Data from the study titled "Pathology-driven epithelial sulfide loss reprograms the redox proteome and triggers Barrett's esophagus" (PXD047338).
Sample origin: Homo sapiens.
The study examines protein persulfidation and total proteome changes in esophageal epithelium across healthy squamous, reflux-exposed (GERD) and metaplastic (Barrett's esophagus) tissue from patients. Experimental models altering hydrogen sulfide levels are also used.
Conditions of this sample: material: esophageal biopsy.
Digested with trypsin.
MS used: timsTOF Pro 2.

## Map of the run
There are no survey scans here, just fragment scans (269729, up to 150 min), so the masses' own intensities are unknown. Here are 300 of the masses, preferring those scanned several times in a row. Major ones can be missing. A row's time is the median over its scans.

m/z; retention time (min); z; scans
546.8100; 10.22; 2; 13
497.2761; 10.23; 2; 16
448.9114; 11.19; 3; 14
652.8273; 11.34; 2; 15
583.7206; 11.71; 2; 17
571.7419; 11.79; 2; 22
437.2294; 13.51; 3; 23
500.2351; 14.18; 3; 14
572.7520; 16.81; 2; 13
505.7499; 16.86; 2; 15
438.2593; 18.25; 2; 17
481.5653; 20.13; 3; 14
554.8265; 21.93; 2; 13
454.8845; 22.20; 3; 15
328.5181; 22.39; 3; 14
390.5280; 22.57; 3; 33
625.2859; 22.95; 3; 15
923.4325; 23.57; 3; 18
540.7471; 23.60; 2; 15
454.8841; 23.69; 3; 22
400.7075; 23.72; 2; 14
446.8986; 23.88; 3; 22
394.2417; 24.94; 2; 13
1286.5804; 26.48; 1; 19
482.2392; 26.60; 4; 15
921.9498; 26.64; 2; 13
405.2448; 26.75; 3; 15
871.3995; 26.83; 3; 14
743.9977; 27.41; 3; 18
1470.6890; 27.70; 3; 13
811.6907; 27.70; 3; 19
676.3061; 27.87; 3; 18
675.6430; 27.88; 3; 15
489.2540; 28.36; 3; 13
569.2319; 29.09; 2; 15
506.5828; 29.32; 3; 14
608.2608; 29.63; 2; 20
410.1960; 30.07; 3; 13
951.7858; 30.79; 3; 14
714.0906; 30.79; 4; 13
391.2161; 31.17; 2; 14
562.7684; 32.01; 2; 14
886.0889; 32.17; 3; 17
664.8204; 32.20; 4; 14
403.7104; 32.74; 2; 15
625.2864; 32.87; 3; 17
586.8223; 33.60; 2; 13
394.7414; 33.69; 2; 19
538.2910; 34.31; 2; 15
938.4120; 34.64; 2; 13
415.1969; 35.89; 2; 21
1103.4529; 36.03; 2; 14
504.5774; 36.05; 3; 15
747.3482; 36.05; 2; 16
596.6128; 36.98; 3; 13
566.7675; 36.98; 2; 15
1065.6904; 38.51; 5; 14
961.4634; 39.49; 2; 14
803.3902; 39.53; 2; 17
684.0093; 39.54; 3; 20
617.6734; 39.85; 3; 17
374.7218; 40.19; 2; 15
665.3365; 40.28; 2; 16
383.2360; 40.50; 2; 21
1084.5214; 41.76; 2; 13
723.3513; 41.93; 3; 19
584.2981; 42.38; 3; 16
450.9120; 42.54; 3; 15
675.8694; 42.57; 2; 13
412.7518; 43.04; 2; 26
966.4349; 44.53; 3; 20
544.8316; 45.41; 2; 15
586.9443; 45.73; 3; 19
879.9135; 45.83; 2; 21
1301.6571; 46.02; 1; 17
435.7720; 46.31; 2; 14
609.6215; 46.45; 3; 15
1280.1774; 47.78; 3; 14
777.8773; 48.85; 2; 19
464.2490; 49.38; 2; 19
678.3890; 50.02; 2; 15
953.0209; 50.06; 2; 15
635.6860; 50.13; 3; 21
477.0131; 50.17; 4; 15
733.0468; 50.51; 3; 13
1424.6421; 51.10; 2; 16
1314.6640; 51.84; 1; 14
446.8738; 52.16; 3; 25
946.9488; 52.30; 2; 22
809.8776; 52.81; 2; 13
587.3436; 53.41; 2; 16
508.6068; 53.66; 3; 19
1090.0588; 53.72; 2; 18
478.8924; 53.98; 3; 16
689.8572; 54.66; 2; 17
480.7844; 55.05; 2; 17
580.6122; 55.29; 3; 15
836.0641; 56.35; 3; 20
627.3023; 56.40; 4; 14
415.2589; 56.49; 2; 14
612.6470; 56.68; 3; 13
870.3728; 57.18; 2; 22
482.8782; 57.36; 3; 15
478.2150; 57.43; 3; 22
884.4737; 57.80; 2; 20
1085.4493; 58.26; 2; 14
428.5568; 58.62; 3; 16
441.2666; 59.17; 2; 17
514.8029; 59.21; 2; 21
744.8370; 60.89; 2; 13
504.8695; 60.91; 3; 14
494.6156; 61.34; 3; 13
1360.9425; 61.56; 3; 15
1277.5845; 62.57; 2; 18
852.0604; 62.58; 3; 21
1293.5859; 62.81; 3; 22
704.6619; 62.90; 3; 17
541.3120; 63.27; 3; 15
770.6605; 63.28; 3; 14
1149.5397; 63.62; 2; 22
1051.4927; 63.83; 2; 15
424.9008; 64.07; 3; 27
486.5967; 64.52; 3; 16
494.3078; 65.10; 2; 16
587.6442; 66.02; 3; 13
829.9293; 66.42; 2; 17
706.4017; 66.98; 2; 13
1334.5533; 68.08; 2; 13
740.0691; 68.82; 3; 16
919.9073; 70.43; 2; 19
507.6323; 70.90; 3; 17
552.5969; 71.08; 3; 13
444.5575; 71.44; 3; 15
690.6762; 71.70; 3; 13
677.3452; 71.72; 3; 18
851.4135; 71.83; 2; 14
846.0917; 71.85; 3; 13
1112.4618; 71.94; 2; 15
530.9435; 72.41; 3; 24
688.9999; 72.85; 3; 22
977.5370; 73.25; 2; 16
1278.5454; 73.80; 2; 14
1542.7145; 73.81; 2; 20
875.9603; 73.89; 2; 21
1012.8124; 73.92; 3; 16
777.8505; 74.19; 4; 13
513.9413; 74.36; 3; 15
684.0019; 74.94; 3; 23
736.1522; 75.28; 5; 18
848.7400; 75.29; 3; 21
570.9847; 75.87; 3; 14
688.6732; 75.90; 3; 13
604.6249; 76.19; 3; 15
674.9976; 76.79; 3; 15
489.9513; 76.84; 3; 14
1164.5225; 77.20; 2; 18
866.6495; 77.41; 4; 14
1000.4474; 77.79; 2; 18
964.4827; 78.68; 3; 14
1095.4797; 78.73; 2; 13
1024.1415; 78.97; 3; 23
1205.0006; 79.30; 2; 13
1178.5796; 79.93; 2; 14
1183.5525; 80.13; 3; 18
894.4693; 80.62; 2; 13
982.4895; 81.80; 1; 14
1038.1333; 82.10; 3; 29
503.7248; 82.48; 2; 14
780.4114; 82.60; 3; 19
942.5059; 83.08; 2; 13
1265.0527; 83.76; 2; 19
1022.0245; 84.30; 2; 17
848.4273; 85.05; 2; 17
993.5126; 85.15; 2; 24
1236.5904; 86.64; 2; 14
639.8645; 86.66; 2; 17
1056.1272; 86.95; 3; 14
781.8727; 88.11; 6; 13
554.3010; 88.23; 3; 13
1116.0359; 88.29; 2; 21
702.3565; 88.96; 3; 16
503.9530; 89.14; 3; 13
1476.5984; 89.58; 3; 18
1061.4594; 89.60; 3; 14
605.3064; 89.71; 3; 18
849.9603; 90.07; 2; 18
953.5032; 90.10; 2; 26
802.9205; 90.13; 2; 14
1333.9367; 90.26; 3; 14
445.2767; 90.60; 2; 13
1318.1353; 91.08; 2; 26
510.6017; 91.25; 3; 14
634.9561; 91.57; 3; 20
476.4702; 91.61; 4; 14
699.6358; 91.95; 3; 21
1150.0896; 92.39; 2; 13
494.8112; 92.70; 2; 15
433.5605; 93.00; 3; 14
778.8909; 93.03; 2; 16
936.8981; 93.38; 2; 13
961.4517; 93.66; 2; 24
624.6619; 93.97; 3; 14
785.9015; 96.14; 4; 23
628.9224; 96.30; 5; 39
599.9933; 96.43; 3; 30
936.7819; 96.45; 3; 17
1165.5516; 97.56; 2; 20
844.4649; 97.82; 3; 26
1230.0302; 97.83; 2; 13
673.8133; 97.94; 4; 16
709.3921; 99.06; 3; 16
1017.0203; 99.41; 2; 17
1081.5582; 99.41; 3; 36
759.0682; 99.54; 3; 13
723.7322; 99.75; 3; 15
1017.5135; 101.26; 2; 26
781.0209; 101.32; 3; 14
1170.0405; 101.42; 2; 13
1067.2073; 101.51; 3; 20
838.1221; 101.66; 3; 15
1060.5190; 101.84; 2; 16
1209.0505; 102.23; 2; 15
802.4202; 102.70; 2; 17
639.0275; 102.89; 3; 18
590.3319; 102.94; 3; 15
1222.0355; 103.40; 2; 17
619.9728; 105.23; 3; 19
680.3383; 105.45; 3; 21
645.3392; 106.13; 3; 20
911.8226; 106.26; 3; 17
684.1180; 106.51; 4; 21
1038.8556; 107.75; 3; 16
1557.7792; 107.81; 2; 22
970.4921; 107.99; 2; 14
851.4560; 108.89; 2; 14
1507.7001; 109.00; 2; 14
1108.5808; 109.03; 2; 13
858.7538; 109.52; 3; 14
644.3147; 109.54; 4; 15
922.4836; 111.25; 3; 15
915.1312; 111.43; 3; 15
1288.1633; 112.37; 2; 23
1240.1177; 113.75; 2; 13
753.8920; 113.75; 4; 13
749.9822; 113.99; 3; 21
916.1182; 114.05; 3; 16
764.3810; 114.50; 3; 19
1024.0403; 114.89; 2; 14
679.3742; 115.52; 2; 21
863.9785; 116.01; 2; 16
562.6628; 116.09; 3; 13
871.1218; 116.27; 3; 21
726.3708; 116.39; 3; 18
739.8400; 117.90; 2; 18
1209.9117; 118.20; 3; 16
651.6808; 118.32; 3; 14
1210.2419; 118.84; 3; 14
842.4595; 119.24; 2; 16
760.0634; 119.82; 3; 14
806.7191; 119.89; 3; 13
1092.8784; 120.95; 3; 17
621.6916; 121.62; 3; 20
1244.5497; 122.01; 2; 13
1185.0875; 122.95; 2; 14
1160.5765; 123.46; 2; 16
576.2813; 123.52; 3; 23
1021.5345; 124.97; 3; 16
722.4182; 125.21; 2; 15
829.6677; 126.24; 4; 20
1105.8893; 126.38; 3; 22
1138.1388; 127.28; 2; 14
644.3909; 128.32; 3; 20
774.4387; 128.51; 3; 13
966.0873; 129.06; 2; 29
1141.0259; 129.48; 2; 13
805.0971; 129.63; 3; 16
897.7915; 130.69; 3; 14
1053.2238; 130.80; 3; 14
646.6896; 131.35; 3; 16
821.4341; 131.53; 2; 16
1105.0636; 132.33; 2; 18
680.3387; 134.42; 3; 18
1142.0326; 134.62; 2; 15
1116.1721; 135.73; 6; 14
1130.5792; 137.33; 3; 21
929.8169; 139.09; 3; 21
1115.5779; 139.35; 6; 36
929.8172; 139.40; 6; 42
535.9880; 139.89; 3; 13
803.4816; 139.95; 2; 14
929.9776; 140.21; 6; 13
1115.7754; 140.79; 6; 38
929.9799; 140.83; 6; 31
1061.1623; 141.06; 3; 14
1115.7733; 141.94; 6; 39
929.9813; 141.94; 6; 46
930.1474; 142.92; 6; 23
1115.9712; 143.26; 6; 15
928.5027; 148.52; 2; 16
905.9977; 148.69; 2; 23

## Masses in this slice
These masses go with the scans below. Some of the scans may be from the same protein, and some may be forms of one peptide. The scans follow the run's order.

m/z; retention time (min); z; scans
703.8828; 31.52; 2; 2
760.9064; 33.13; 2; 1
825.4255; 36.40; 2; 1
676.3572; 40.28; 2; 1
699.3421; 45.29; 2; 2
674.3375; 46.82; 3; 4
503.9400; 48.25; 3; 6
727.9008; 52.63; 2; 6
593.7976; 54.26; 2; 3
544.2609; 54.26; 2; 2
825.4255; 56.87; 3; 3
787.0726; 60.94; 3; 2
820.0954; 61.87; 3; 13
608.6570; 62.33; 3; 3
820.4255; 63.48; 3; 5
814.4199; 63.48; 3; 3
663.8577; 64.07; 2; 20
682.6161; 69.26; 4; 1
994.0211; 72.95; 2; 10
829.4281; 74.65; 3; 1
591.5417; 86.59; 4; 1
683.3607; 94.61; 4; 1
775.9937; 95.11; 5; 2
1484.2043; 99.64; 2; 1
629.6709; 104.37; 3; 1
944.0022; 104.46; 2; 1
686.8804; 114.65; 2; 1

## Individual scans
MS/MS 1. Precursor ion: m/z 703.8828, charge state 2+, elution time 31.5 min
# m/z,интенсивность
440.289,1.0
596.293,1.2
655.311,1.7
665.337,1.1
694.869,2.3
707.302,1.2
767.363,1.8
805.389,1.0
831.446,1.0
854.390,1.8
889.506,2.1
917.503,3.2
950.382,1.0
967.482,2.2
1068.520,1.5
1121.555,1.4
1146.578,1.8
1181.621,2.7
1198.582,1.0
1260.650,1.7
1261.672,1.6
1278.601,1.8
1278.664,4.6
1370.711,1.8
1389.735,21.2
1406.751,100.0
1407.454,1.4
Possible identities: {"KPLTLSNYQTNK": 0.90}
Source protein: Cystatin-B (CSTB, P04080)
Peaks accounted for: 1406.751 precursor, 1278.664 y11, 917.503 b8, 1181.621 y10, 694.869 precursor-H2O++, 967.482 y8, 889.506 a8, 854.390 y7, 767.363 y6, 1260.650 b11, 1068.520 y9, 440.289 b4

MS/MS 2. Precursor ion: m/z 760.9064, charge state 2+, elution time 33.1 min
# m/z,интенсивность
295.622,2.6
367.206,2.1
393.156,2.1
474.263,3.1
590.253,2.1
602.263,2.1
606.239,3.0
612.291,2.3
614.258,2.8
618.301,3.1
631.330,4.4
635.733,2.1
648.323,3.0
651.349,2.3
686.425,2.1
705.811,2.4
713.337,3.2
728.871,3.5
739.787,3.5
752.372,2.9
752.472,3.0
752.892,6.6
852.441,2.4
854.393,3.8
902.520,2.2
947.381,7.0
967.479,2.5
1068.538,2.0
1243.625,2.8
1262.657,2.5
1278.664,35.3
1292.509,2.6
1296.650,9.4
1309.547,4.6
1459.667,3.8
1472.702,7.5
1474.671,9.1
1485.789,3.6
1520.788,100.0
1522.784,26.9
Against scan 1, the neutral mass is about 114.05 Da heavier. Recurring here: that scan's y7, y8, y9 and y11.
Possible identities: {"NKPLTLSNYQTNK": 0.75}
Source protein: Cystatin-B (CSTB, P04080), if the peptide is right
Peaks accounted for: 1278.664 y11, 631.330 y11-NH3++, 854.393 y7, 1243.625 b11-NH3, 967.479 y8, 1068.538 y9

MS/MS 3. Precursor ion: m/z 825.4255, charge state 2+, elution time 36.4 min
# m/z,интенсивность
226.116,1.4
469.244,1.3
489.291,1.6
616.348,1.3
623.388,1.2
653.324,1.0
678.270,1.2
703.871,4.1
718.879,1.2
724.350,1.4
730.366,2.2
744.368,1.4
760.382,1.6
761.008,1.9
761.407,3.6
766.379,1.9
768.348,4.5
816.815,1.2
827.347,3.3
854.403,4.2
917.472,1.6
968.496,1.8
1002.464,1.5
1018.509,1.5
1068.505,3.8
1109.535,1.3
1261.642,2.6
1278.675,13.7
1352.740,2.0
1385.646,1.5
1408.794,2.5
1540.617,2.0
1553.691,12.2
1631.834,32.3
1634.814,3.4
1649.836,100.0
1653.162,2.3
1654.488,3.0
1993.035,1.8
Possible identities: {"ENKPLTLSNYQTNK": 0.85}
Source protein: Cystatin-B (CSTB, P04080)
Peaks accounted for: 1278.675 y11, 854.403 y7, 1261.642 y11-NH3, 469.244 b4, 653.324 y5

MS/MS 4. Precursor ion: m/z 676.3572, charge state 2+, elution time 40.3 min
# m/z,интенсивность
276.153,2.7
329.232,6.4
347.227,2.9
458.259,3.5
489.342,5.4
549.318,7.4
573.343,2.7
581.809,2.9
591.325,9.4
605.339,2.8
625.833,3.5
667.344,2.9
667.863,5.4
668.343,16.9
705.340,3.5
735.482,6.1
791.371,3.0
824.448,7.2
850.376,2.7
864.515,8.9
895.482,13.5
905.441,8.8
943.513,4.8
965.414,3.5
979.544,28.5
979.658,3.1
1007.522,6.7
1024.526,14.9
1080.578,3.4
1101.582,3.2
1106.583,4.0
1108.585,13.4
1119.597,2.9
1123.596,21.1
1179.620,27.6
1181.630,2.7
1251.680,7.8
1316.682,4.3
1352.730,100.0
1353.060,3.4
Possible identities: unidentified
Seems to contain ions of: TKVEAFQTTISK (2+), giving 347.227 y3, 458.259 b4, 824.448 y7, 895.482 y8, 1024.526 y9, 1119.597 b10, 1123.596 y10

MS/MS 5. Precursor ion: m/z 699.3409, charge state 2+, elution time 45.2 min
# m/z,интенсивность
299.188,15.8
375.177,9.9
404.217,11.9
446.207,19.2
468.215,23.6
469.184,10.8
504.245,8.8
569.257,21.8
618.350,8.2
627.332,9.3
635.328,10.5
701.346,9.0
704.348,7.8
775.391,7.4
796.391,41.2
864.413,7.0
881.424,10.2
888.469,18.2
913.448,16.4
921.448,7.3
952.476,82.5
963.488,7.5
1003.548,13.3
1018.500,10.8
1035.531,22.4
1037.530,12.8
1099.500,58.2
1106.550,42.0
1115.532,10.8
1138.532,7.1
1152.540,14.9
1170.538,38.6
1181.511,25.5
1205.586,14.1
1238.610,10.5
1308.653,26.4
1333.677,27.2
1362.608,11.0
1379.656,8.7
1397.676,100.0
Possible identities: {"NLAM(ox)GVNLTSM(ox)SK": 0.99}
Source protein: Proliferating cell nuclear antigen (PCNA, P12004)
Peaks accounted for: 1397.676 precursor, 952.476 y9, 1099.500 y10, 1106.550 y11-CH4SO, 796.391 y7, 1170.538 y11, 468.215 y4, 569.257 y5, 446.207 b4, 913.448 b9-NH3, 1152.540 y11-H2O, 404.217 y4-CH4SO

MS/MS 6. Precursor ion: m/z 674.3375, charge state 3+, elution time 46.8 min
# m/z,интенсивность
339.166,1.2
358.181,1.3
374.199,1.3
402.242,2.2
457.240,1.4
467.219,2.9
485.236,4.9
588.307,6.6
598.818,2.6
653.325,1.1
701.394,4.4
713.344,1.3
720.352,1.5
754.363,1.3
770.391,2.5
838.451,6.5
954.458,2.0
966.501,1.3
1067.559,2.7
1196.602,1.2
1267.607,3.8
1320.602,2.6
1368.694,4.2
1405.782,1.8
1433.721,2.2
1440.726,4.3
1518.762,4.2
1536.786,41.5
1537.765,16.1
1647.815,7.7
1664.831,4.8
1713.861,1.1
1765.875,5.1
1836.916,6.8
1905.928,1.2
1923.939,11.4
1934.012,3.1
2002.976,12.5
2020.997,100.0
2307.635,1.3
Possible identities: {"PSATQPATAETQHIADQVR": 0.99}
Source protein: Cystatin-B (CSTB, P04080)
Peaks accounted for: 2020.997 precursor, 1536.786 y14, 1923.939 y18, 1647.815 y15-NH3, 1836.916 y17, 588.307 y5, 838.451 y7, 1765.875 y16, 485.236 b5, 1664.831 y15, 701.394 y6, 1518.762 y14-H2O, 1368.694 y12, 467.219 b5-H2O, 1067.559 y9, 1320.602 b13, 402.242 y3, 1433.721 b14, 954.458 b10, 720.352 y13++, 457.240 a5, 754.363 b8, 966.501 y8, 1905.928 y18-H2O, 339.166 b4-H2O, 1196.602 y10, 653.325 b7

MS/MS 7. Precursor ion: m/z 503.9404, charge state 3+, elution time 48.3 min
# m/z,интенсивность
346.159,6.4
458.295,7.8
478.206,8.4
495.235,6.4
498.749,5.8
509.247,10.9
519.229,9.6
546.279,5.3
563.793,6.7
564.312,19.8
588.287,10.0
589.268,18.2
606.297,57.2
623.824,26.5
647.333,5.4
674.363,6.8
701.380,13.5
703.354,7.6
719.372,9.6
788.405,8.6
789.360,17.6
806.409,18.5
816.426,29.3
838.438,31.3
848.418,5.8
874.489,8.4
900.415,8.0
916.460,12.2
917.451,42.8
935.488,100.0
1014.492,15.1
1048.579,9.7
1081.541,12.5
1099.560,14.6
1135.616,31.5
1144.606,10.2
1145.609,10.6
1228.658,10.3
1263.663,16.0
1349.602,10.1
Possible identities: {"VFQSLPHENKPLT": 0.99}
Source protein: Cystatin-B (CSTB, P04080)
Peaks accounted for: 935.488 y8, 606.297 internal PHENK, 1135.616 y10, 838.438 y7, 623.824 y11-NH3++, 1263.663 y11, 701.380 y6, 509.247 internal HENK, 1048.579 y9, 478.206 internal PHEN, 458.295 y4, 703.354 internal PHENKP

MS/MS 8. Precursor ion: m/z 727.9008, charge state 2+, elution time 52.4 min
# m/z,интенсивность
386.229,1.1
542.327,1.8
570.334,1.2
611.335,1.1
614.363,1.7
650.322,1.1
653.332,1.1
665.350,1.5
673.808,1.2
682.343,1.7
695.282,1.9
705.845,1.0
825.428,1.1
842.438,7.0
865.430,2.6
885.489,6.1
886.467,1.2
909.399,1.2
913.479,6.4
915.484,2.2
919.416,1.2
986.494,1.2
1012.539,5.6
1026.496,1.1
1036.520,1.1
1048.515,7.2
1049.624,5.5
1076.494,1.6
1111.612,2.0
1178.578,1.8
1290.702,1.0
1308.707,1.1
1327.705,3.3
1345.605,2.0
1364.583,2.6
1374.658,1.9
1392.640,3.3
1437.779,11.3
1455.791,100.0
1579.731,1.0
Possible identities: {"KSQVVAGTNYFIK": 0.99}
Source protein: Cystatin-B (CSTB, P04080)
Peaks accounted for: 842.438 y7, 913.479 y8, 885.489 b9, 1012.539 y9, 1111.612 y10, 1178.578 b11-NH3, 542.327 b5, 570.334 y4, 1308.707 b12, 611.335 y11-H2O++, 825.428 y7-NH3, 386.229 b8++, 1290.702 b12-H2O

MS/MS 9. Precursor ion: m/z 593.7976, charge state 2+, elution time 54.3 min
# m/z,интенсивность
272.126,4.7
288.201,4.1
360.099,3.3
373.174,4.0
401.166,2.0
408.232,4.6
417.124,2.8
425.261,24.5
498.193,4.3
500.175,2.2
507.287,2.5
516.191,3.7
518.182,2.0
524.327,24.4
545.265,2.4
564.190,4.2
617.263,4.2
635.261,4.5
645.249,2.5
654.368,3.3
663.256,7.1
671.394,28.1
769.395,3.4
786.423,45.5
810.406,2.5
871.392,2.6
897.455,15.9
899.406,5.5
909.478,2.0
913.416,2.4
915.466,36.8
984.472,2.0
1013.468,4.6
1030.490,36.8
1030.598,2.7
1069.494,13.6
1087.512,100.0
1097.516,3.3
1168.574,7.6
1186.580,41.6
Possible identities: {"VGDEDFVHLR": 0.99}
Source protein: Cystatin-B (CSTB, P04080)
Peaks accounted for: 1087.512 y9, 786.423 y6, 1186.580 precursor, 1030.490 y8, 915.466 y7, 671.394 y5, 425.261 y3, 524.327 y4, 897.455 y7-H2O, 1069.494 y9-H2O, 663.256 b6, 272.126 b3, 1013.468 y8-NH3, 408.232 y3-NH3, 635.261 a6, 288.201 y2, 516.191 b5, 769.395 y6-NH3, 654.368 y5-NH3, 417.124 internal GDED, 645.249 b6-H2O, 401.166 b4

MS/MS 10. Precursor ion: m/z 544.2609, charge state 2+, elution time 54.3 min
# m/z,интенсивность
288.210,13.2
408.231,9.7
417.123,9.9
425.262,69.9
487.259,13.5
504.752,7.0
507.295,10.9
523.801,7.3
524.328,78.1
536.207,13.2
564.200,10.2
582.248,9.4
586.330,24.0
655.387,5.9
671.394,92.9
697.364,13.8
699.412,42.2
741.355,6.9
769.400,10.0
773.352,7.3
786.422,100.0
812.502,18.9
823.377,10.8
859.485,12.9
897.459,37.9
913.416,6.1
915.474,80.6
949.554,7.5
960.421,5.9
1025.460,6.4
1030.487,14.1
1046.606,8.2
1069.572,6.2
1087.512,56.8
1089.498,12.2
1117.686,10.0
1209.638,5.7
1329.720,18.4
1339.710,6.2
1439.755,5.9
Relative to scan 9, the neutral mass is about 99.07 Da lighter. Shared peaks include that scan's y3, y4, y5, y6, y7 and y8. Moved by the same mass: that scan's b5 to 417.123 (b4 here).
Possible identities: {"GDEDFVHLR": 0.99}
Source protein: Cystatin-B (CSTB, P04080)
Peaks accounted for: 786.422 y6, 671.394 y5, 915.474 y7, 524.328 y4, 425.262 y3, 1087.512 precursor, 897.459 y7-H2O, 1030.487 y8, 507.295 y4-NH3, 564.200 b5, 769.400 y6-NH3, 417.123 b4, 408.231 y3-NH3, 913.416 b8

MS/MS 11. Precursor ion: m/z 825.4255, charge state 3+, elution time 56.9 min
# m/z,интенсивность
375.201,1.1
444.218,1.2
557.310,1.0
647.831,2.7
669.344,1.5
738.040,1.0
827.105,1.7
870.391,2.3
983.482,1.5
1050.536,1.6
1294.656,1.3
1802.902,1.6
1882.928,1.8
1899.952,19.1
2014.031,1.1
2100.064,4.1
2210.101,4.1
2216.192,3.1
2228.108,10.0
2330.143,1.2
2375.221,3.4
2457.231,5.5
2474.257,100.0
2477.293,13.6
Possible identities: no confident match

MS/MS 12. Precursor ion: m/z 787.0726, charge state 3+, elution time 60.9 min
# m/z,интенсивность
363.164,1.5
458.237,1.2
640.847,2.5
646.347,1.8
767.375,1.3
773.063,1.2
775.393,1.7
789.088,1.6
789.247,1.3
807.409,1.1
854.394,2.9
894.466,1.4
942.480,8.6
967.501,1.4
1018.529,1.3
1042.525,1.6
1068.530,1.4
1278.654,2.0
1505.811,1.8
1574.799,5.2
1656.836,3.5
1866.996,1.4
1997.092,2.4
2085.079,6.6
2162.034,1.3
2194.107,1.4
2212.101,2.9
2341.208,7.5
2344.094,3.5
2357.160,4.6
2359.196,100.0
Relative to scan 1, the neutral mass is about 952.44 Da heavier. Recurring here: scan 1's y6, y7, y8, y9 and y11.
Possible identities: {"FQSLPHENKPLTLSNYQTNK": 0.90}
Source protein: Cystatin-B (CSTB, P04080)
Peaks accounted for: 2359.196 precursor, 942.480 y16++, 2212.101 y19, 854.394 y7, 1278.654 y11, 1505.811 b13, 646.347 b11++, 1042.525 y18++, 363.164 b3, 2194.107 y19-H2O, 967.501 y8, 1068.530 y9, 767.375 y6, 458.237 b4-H2O

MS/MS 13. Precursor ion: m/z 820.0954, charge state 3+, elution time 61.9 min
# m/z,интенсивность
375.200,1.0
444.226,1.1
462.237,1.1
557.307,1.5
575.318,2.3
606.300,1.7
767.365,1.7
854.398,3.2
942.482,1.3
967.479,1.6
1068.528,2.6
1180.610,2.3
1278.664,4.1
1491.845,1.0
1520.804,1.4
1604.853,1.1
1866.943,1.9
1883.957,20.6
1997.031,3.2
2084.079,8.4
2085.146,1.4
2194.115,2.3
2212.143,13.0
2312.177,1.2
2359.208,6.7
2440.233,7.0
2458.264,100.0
Relative to scan 12, this peptide measures about 99.07 Da heavier. The peaks in common include scan 12's y6, y7, y8, y9, y11, y16++ and y19. Shifted by that mass: scan 12's b3 to 462.237 (b4 here), b13 to 1604.853 (b14 here).
Possible identities: {"VFQSLPHENKPLTLSNYQTNK": 0.99}
Source protein: Cystatin-B (CSTB, P04080)
Peaks accounted for: 2458.264 precursor, 1883.957 y16, 2212.143 y19, 2084.079 y18, 2359.208 y20, 1278.664 y11, 1997.031 y17, 854.398 y7, 1068.528 y9, 575.318 b5, 1180.610 b10, 2194.115 y19-H2O, 1866.943 y16-NH3, 606.300 internal PHENK, 767.365 y6, 967.479 y8, 557.307 b5-H2O, 1520.804 y13, 942.482 y16++, 2312.177 b20, 1604.853 b14, 462.237 b4, 444.226 b4-H2O, 375.200 b3

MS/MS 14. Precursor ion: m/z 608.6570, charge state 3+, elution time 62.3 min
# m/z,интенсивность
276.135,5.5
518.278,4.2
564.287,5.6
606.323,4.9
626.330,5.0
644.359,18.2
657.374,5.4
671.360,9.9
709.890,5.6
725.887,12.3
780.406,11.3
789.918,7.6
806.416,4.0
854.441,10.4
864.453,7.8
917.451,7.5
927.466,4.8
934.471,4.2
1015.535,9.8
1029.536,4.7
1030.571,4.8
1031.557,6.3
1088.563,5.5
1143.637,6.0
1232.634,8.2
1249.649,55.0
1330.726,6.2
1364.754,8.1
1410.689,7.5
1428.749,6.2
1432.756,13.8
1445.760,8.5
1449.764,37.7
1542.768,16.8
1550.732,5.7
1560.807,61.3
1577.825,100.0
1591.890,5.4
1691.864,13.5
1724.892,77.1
Compared with scan 7, this peptide measures about 314.15 Da heavier. Moved by the same mass: scan 7's y6 to 1015.535 (y9 here), y8 to 1249.649 (y11 here), y10 to 1449.764 (y13 here), y11 to 1577.825 (y14 here).
Possible identities: {"VFQSLPHENKPLTLSN": 0.70}
Source protein: Cystatin-B (CSTB, P04080), if the peptide is right
Peaks accounted for: 1577.825 y14, 1724.892 y15, 1560.807 y14-NH3, 1249.649 y11, 1449.764 y13, 644.359 y6, 780.406 y14-H2O++, 854.441 y15-NH3++, 1015.535 y9, 276.135 internal FQ

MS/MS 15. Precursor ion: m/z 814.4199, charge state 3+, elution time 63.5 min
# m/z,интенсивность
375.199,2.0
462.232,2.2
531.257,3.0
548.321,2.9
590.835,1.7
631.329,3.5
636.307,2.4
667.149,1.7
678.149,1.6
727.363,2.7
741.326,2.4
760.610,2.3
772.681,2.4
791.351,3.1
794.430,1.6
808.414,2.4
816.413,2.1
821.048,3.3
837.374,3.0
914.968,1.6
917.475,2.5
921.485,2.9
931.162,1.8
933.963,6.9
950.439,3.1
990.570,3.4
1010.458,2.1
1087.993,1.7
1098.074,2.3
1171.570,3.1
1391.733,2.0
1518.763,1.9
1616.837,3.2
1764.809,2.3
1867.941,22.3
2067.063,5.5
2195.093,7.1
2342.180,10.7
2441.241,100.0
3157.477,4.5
Possible identities: {"VFQSLPHENKPLTLSNYQTN(-nh3)K": 0.25, "VFQSLPHENKPLTLSNYQ(-nh3)TNK": 0.05, "VFQSLPHENKPLTLSN(-nh3)YQTNK": 0.05}
Source protein: Cystatin-B (CSTB, P04080), if the peptide is right
Peaks accounted for, taking the likeliest candidate: 2441.241 precursor, 2342.180 y20, 2195.093 y19, 933.963 y16++, 2067.063 y18, 631.329 y11++, 1171.570 y20++, 950.439 y8, 837.374 y7, 636.307 y5, 808.414 precursor-H2O+++, 1098.074 y19++, 462.232 b4, 375.199 b3, 794.430 b14-NH3++

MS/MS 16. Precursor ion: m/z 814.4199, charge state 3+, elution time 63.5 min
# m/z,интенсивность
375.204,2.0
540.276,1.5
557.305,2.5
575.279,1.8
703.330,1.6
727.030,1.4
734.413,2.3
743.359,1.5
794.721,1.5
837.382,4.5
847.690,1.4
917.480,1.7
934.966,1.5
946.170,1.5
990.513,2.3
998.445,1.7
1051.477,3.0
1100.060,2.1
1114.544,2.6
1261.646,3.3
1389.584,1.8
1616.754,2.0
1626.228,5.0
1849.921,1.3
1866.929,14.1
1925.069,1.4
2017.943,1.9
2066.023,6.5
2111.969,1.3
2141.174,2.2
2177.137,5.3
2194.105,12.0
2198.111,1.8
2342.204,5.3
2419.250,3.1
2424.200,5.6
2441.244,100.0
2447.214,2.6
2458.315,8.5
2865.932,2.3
Possible identities: {"VFQSLPHENKPLTLSNYQTN(-nh3)K": 0.15, "VFQSLPHENKPLTLSN(-nh3)YQTNK": 0.15}
Source protein: Cystatin-B (CSTB, P04080), if the peptide is right
Peaks accounted for, taking the likeliest candidate: 2441.244 precursor, 1866.929 y16, 2177.137 y19-H2O, 2342.204 y20, 837.382 y7, 1261.646 y11, 557.305 b5-H2O, 990.513 y17++, 375.204 b3, 2198.111 b19, 1849.921 y16-NH3

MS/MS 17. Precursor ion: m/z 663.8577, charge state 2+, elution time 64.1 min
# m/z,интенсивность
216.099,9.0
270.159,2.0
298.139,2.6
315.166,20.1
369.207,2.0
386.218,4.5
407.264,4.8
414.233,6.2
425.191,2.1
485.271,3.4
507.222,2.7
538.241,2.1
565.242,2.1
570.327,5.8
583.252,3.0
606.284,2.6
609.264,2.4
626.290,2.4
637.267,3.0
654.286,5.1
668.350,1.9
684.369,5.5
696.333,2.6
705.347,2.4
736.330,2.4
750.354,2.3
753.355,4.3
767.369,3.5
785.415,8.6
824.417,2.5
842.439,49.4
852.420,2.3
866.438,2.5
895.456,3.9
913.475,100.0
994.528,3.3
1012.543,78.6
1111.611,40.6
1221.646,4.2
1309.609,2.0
Relative to scan 8, the neutral mass is about 128.09 Da lighter. The peaks in common include that scan's y4, y7, y8, y9 and y10. Shifted by that mass: that scan's b5 to 414.233 (b4 here).
Possible identities: {"SQVVAGTNYFIK": 0.99}
Source protein: Cystatin-B (CSTB, P04080)
Peaks accounted for: 913.475 y8, 1012.543 y9, 842.439 y7, 1111.611 y10, 315.166 b3, 216.099 b2, 785.415 y6, 414.233 b4, 570.327 y4, 684.369 y5, 407.264 y3, 895.456 y8-H2O, 485.271 b5, 994.528 y9-H2O, 298.139 b3-NH3

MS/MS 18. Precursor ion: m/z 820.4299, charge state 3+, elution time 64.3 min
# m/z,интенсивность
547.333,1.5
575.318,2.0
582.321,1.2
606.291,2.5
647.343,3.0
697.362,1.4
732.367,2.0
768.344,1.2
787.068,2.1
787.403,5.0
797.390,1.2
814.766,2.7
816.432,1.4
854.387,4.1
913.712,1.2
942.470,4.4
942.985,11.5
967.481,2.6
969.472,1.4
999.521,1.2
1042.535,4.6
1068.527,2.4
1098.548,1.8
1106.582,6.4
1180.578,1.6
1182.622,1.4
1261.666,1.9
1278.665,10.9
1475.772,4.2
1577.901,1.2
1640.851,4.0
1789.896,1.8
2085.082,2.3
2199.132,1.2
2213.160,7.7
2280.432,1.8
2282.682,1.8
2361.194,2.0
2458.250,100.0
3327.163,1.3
Possible identities: {"VFQSLPHENKPLTLSNYQTNK picked at isotope +1": 0.70, "VFQSLPHEN(deam)KPLTLSNYQTNK": 0.20}
Source protein: Cystatin-B (CSTB, P04080)
Peaks accounted for, taking the likeliest candidate: 2458.250 precursor, 1278.665 y11, 1106.582 y19++, 787.403 y20+++ isotope, 1042.535 y18++, 942.470 y16++, 854.387 y7, 967.481 y8, 1068.527 y9, 787.068 y20+++, 575.318 b5, 816.432 y14-H2O++

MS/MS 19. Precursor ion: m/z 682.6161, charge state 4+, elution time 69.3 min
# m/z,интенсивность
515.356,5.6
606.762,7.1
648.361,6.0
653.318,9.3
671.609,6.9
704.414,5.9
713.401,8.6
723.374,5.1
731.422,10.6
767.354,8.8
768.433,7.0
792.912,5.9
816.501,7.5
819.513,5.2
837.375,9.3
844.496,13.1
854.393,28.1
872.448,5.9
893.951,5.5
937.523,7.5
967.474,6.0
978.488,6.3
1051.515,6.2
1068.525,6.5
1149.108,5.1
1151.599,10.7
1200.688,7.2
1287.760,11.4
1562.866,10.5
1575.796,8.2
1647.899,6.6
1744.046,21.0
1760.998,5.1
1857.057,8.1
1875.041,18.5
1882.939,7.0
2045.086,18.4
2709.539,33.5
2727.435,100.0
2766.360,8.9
Against scan 13, this peptide measures about 269.17 Da heavier. Recurring here: that scan's y6, y7, y8 and y9. Moved by the same mass: scan 13's b4 to 731.422 (b6 here), b5 to 844.496 (b7 here).
Possible identities: {"LRVFQSLPHENKPLTLSNYQTNK": 0.90}
Source protein: Cystatin-B (CSTB, P04080)
Peaks accounted for: 2727.435 precursor, 854.393 y7, 844.496 b7, 731.422 b6, 837.375 y7-NH3, 653.318 y5, 767.354 y6, 713.401 b6-H2O, 816.501 a7, 937.523 b16++, 1068.525 y9, 967.474 y8, 893.951 y15++

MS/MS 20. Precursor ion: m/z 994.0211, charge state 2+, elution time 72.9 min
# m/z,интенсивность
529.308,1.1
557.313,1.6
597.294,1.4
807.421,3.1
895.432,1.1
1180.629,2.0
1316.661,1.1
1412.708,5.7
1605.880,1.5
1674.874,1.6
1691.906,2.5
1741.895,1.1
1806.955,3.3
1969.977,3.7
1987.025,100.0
Against scan 13, this peptide measures about 471.24 Da lighter. Shared peaks include scan 13's b10. Moved by the same mass: scan 13's y9 to 597.294 (y5 here), y11 to 807.421 (y7 here), y16 to 1412.708 (y12 here).
Possible identities: {"VFQSLPHENKPLTLSNY": 0.90}
Source protein: Cystatin-B (CSTB, P04080)
Peaks accounted for: 1987.025 precursor, 1412.708 y12, 807.421 y7, 1691.906 b15, 1180.629 b10, 1674.874 b15-NH3, 557.313 b5-H2O, 597.294 y5

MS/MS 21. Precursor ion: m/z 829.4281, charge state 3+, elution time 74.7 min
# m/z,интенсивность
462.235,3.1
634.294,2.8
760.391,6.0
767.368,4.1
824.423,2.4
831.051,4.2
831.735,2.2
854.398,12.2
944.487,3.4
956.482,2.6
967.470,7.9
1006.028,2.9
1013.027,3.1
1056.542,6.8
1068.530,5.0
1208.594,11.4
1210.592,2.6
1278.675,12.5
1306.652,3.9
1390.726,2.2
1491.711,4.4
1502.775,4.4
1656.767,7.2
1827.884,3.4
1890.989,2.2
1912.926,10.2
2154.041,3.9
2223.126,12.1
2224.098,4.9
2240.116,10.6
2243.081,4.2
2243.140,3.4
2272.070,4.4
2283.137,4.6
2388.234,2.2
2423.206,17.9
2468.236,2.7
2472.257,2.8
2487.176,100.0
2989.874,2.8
Possible identities: {"VFQSLPHENK(fo)PLTLSNYQTNK": 0.40}
Source protein: Cystatin-B (CSTB, P04080), if the peptide is right
Peaks accounted for: 1278.675 y11, 854.398 y7, 2223.126 y19-NH3, 1208.594 b10, 2240.116 y19, 967.470 y8, 1056.542 y18++, 760.391 b13++, 1068.530 y9, 1502.775 b13-NH3, 767.368 y6, 462.235 b4, 1013.027 y17++, 634.294 internal PHENK(fo), 956.482 y16++

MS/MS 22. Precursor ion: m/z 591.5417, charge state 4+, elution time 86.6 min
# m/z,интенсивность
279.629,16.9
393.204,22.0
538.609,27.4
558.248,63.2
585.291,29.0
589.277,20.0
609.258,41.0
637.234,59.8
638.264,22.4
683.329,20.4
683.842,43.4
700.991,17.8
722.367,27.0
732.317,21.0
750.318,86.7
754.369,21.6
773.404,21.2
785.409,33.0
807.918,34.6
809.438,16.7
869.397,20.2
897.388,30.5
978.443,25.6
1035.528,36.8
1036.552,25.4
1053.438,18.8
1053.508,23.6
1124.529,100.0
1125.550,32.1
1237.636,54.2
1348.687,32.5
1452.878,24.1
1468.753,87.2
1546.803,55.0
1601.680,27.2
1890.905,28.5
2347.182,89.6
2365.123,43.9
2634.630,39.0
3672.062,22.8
Possible identities: {"DKENALM(ox)PNWLHLPVGYHGR": 0.90}
Source protein: Fumarylacetoacetase (FAH, P16930)
Peaks accounted for: 558.248 b5, 1035.528 y9, 785.409 y7, 393.204 y7++, 754.369 b7-CH4SO, 773.404 y13++, 589.277 y5, 279.629 b5++

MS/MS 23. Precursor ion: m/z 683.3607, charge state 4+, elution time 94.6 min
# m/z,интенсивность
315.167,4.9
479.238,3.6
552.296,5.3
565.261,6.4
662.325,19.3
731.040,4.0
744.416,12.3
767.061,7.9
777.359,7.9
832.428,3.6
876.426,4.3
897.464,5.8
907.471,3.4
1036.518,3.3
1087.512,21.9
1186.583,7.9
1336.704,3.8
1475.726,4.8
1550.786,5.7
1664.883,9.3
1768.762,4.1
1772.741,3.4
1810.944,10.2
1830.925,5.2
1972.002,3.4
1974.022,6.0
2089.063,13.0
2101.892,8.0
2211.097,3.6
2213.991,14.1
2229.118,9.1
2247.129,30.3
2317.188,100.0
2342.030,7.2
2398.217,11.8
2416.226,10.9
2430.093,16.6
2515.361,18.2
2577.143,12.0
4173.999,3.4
Against scan 17, the neutral mass is about 1403.71 Da heavier. The peaks in common include scan 17's b3. Shifted by that mass: that scan's y3 to 1810.944 (y15 here), y4 to 1974.022 (y16 here), y8 to 2317.188 (y20 here), y9 to 2416.226 (y21 here).
Possible identities: {"SQVVAGTNYFIKVHVGDEDFVHLR": 0.90}
Source protein: Cystatin-B (CSTB, P04080)
Peaks accounted for: 2317.188 y20, 1087.512 y9, 662.325 y11++, 2398.217 y21-H2O, 2416.226 y21, 1810.944 y15, 2229.118 y19-NH3, 1186.583 y10, 1974.022 y16, 897.464 y7-H2O, 1550.786 y13, 315.167 b3

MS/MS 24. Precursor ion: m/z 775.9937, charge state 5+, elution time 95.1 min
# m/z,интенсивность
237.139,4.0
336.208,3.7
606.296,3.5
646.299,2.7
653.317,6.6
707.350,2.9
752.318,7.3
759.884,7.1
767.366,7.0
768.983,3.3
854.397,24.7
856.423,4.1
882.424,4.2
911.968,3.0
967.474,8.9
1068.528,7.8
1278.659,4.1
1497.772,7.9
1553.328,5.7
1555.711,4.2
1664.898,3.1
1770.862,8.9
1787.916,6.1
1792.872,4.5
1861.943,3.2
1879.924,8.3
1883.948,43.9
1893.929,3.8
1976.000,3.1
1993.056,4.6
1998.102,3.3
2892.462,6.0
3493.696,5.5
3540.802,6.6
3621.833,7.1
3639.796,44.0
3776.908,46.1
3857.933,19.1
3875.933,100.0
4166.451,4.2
Possible identities: {"VHVGDEDFVHLR(me)VFQSLPHENKPLTLSNYQTNK": 0.30}
Source protein: Cystatin-B (CSTB, P04080), if the peptide is right
Peaks accounted for: 3776.908 y32, 3639.796 y31, 1883.948 y16, 854.397 y7, 967.474 y8, 1770.862 y30++, 1879.924 b16, 1068.528 y9, 752.318 b7, 3621.833 y31-H2O, 767.366 y6, 3540.802 y30, 653.317 y5, 2892.462 b25-NH3, 1993.056 b17, 1278.659 y11, 237.139 b2, 336.208 b3, 606.296 internal PHENK, 1861.943 b16-H2O, 1976.000 b17-NH3

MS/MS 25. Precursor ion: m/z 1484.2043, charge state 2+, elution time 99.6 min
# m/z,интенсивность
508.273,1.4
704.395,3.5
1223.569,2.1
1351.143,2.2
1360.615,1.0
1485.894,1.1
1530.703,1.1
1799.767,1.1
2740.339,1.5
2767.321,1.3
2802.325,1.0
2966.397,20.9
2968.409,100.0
Possible identities: {"LSQTSNVDKEEEAVTIEM(ox)NEPVQLTF": 0.90}
Source protein: Proliferating cell nuclear antigen (PCNA, P12004)
Peaks accounted for: 704.395 y6, 1351.143 b24++, 1223.569 y10, 508.273 y4, 2767.321 y24, 1530.703 b14, 2802.325 b25, 1360.615 b12

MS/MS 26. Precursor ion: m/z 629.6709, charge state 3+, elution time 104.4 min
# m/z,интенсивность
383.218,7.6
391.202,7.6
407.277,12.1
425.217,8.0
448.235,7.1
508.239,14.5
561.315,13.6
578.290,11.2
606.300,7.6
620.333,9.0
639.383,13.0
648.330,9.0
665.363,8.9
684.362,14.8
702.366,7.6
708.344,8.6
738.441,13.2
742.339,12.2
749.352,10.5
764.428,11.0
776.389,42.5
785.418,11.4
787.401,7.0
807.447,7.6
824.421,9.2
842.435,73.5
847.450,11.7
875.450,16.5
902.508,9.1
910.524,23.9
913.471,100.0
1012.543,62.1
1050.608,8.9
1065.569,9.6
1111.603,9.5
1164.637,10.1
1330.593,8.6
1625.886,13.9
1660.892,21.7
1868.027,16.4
Possible identities: {"AVSFK(fo)SQVVAGTNYFIK": 0.25, "(fo)-AVSFKSQVVAGTNYFIK": 0.10}
Source protein: Cystatin-B (CSTB, P04080), if the peptide is right
Peaks accounted for, taking the likeliest candidate: 913.471 y8, 842.435 y7, 1012.543 y9, 776.389 b7, 875.450 b8, 684.362 y5, 785.418 y6, 1111.603 y10, 824.421 y7-H2O, 620.333 y11++, 648.330 b6, 448.235 y8-H2O++

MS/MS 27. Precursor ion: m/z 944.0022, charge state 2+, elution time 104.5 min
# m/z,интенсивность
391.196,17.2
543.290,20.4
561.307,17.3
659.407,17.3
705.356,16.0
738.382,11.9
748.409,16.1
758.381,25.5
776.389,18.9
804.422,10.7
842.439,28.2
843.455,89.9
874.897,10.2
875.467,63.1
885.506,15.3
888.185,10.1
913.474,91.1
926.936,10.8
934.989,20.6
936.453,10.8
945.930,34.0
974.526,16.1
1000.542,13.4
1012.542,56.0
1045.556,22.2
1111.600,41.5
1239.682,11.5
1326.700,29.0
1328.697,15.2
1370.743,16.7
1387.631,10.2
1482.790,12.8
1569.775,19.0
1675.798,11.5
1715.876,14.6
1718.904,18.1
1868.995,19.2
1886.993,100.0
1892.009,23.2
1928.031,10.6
Possible identities: {"AVSFK(fo)SQVVAGTNYFIK": 0.40}
Source protein: Cystatin-B (CSTB, P04080), if the peptide is right
Peaks accounted for: 1886.993 precursor, 913.474 y8, 875.467 b8, 1012.542 y9, 1111.600 y10, 1326.700 y12, 842.439 y7, 758.381 b7-H2O, 1045.556 b10, 934.989 precursor-H2O++, 543.290 b5-H2O, 776.389 b7, 561.307 b5, 391.196 internal SFK(fo), 974.526 b9, 1482.790 y13, 1239.682 y11

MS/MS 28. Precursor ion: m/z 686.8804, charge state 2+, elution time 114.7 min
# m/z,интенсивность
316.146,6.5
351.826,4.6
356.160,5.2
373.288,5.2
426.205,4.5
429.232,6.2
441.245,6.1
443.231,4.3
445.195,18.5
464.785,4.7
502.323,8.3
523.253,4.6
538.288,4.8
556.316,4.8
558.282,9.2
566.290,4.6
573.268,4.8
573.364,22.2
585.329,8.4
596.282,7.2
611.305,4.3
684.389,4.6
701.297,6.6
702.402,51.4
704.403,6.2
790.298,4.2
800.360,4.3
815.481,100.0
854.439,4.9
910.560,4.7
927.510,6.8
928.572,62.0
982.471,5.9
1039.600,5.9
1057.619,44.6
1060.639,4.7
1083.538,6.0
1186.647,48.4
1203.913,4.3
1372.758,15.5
Possible identities: {"SVEELLEAELLK": 0.99}
Source protein: Kinectin (KTN1, Q86UP2)
Peaks accounted for: 815.481 y7, 928.572 y8, 702.402 y6, 1186.647 y10, 1057.619 y9, 573.364 y5, 445.195 b4, 1372.758 precursor, 558.282 b5, 585.329 y10-NH3++, 502.323 y4, 316.146 b3, 982.471 b9-H2O, 1039.600 y9-H2O, 373.288 y3, 910.560 y8-H2O, 464.785 y8++, 684.389 y6-H2O

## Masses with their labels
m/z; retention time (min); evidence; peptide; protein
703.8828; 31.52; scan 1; KPLTLSNYQTNK; CSTB
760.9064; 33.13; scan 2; NKPLTLSNYQTNK (uncertain); CSTB, if the peptide is right
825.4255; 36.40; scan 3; ENKPLTLSNYQTNK; CSTB
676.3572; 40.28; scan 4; unassigned; -
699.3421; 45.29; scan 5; NLAM(ox)GVNLTSM(ox)SK; PCNA
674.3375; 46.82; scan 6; PSATQPATAETQHIADQVR; CSTB
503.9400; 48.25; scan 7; VFQSLPHENKPLT; CSTB
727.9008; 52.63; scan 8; KSQVVAGTNYFIK; CSTB
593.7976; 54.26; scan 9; VGDEDFVHLR; CSTB
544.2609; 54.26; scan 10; GDEDFVHLR; CSTB
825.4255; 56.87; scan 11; unassigned; -
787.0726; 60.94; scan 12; FQSLPHENKPLTLSNYQTNK; CSTB
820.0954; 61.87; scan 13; VFQSLPHENKPLTLSNYQTNK; CSTB
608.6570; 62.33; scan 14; VFQSLPHENKPLTLSN (uncertain); CSTB, if the peptide is right
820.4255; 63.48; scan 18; VFQSLPHENKPLTLSNYQTNK picked at isotope +1 (uncertain); CSTB
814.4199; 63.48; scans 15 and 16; VFQSLPHENKPLTLSNYQTN(-nh3)K (only a guess); CSTB, if the peptide is right
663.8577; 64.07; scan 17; SQVVAGTNYFIK; CSTB
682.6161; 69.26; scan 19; LRVFQSLPHENKPLTLSNYQTNK; CSTB
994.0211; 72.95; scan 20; VFQSLPHENKPLTLSNY; CSTB
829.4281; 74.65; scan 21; VFQSLPHENK(fo)PLTLSNYQTNK (only a guess); CSTB, if the peptide is right
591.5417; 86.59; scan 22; DKENALM(ox)PNWLHLPVGYHGR; FAH
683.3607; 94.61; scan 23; SQVVAGTNYFIKVHVGDEDFVHLR; CSTB
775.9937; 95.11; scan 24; VHVGDEDFVHLR(me)VFQSLPHENKPLTLSNYQTNK (only a guess); CSTB, if the peptide is right
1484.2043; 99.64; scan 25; LSQTSNVDKEEEAVTIEM(ox)NEPVQLTF; PCNA
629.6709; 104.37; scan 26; AVSFK(fo)SQVVAGTNYFIK (only a guess); CSTB, if the peptide is right
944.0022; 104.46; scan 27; AVSFK(fo)SQVVAGTNYFIK (only a guess); CSTB, if the peptide is right
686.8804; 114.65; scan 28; SVEELLEAELLK; KTN1

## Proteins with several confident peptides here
- Scans 1, 3, 6, 7, 8, 9, 10, 12, 13, 17, 18, 19, 20 and 23: 13 peptides of Cystatin-B (CSTB, P04080). These scans cover residues 6-24 and 44-89 of its 98 residues. Scans 2, 14, 15, 16, 21, 24, 26 and 27 may belong here too.
- Scans 5 and 25: 2 peptides of Proliferating cell nuclear antigen (PCNA, P12004). These scans cover residues 65-77 and 182-207 of its 261 residues.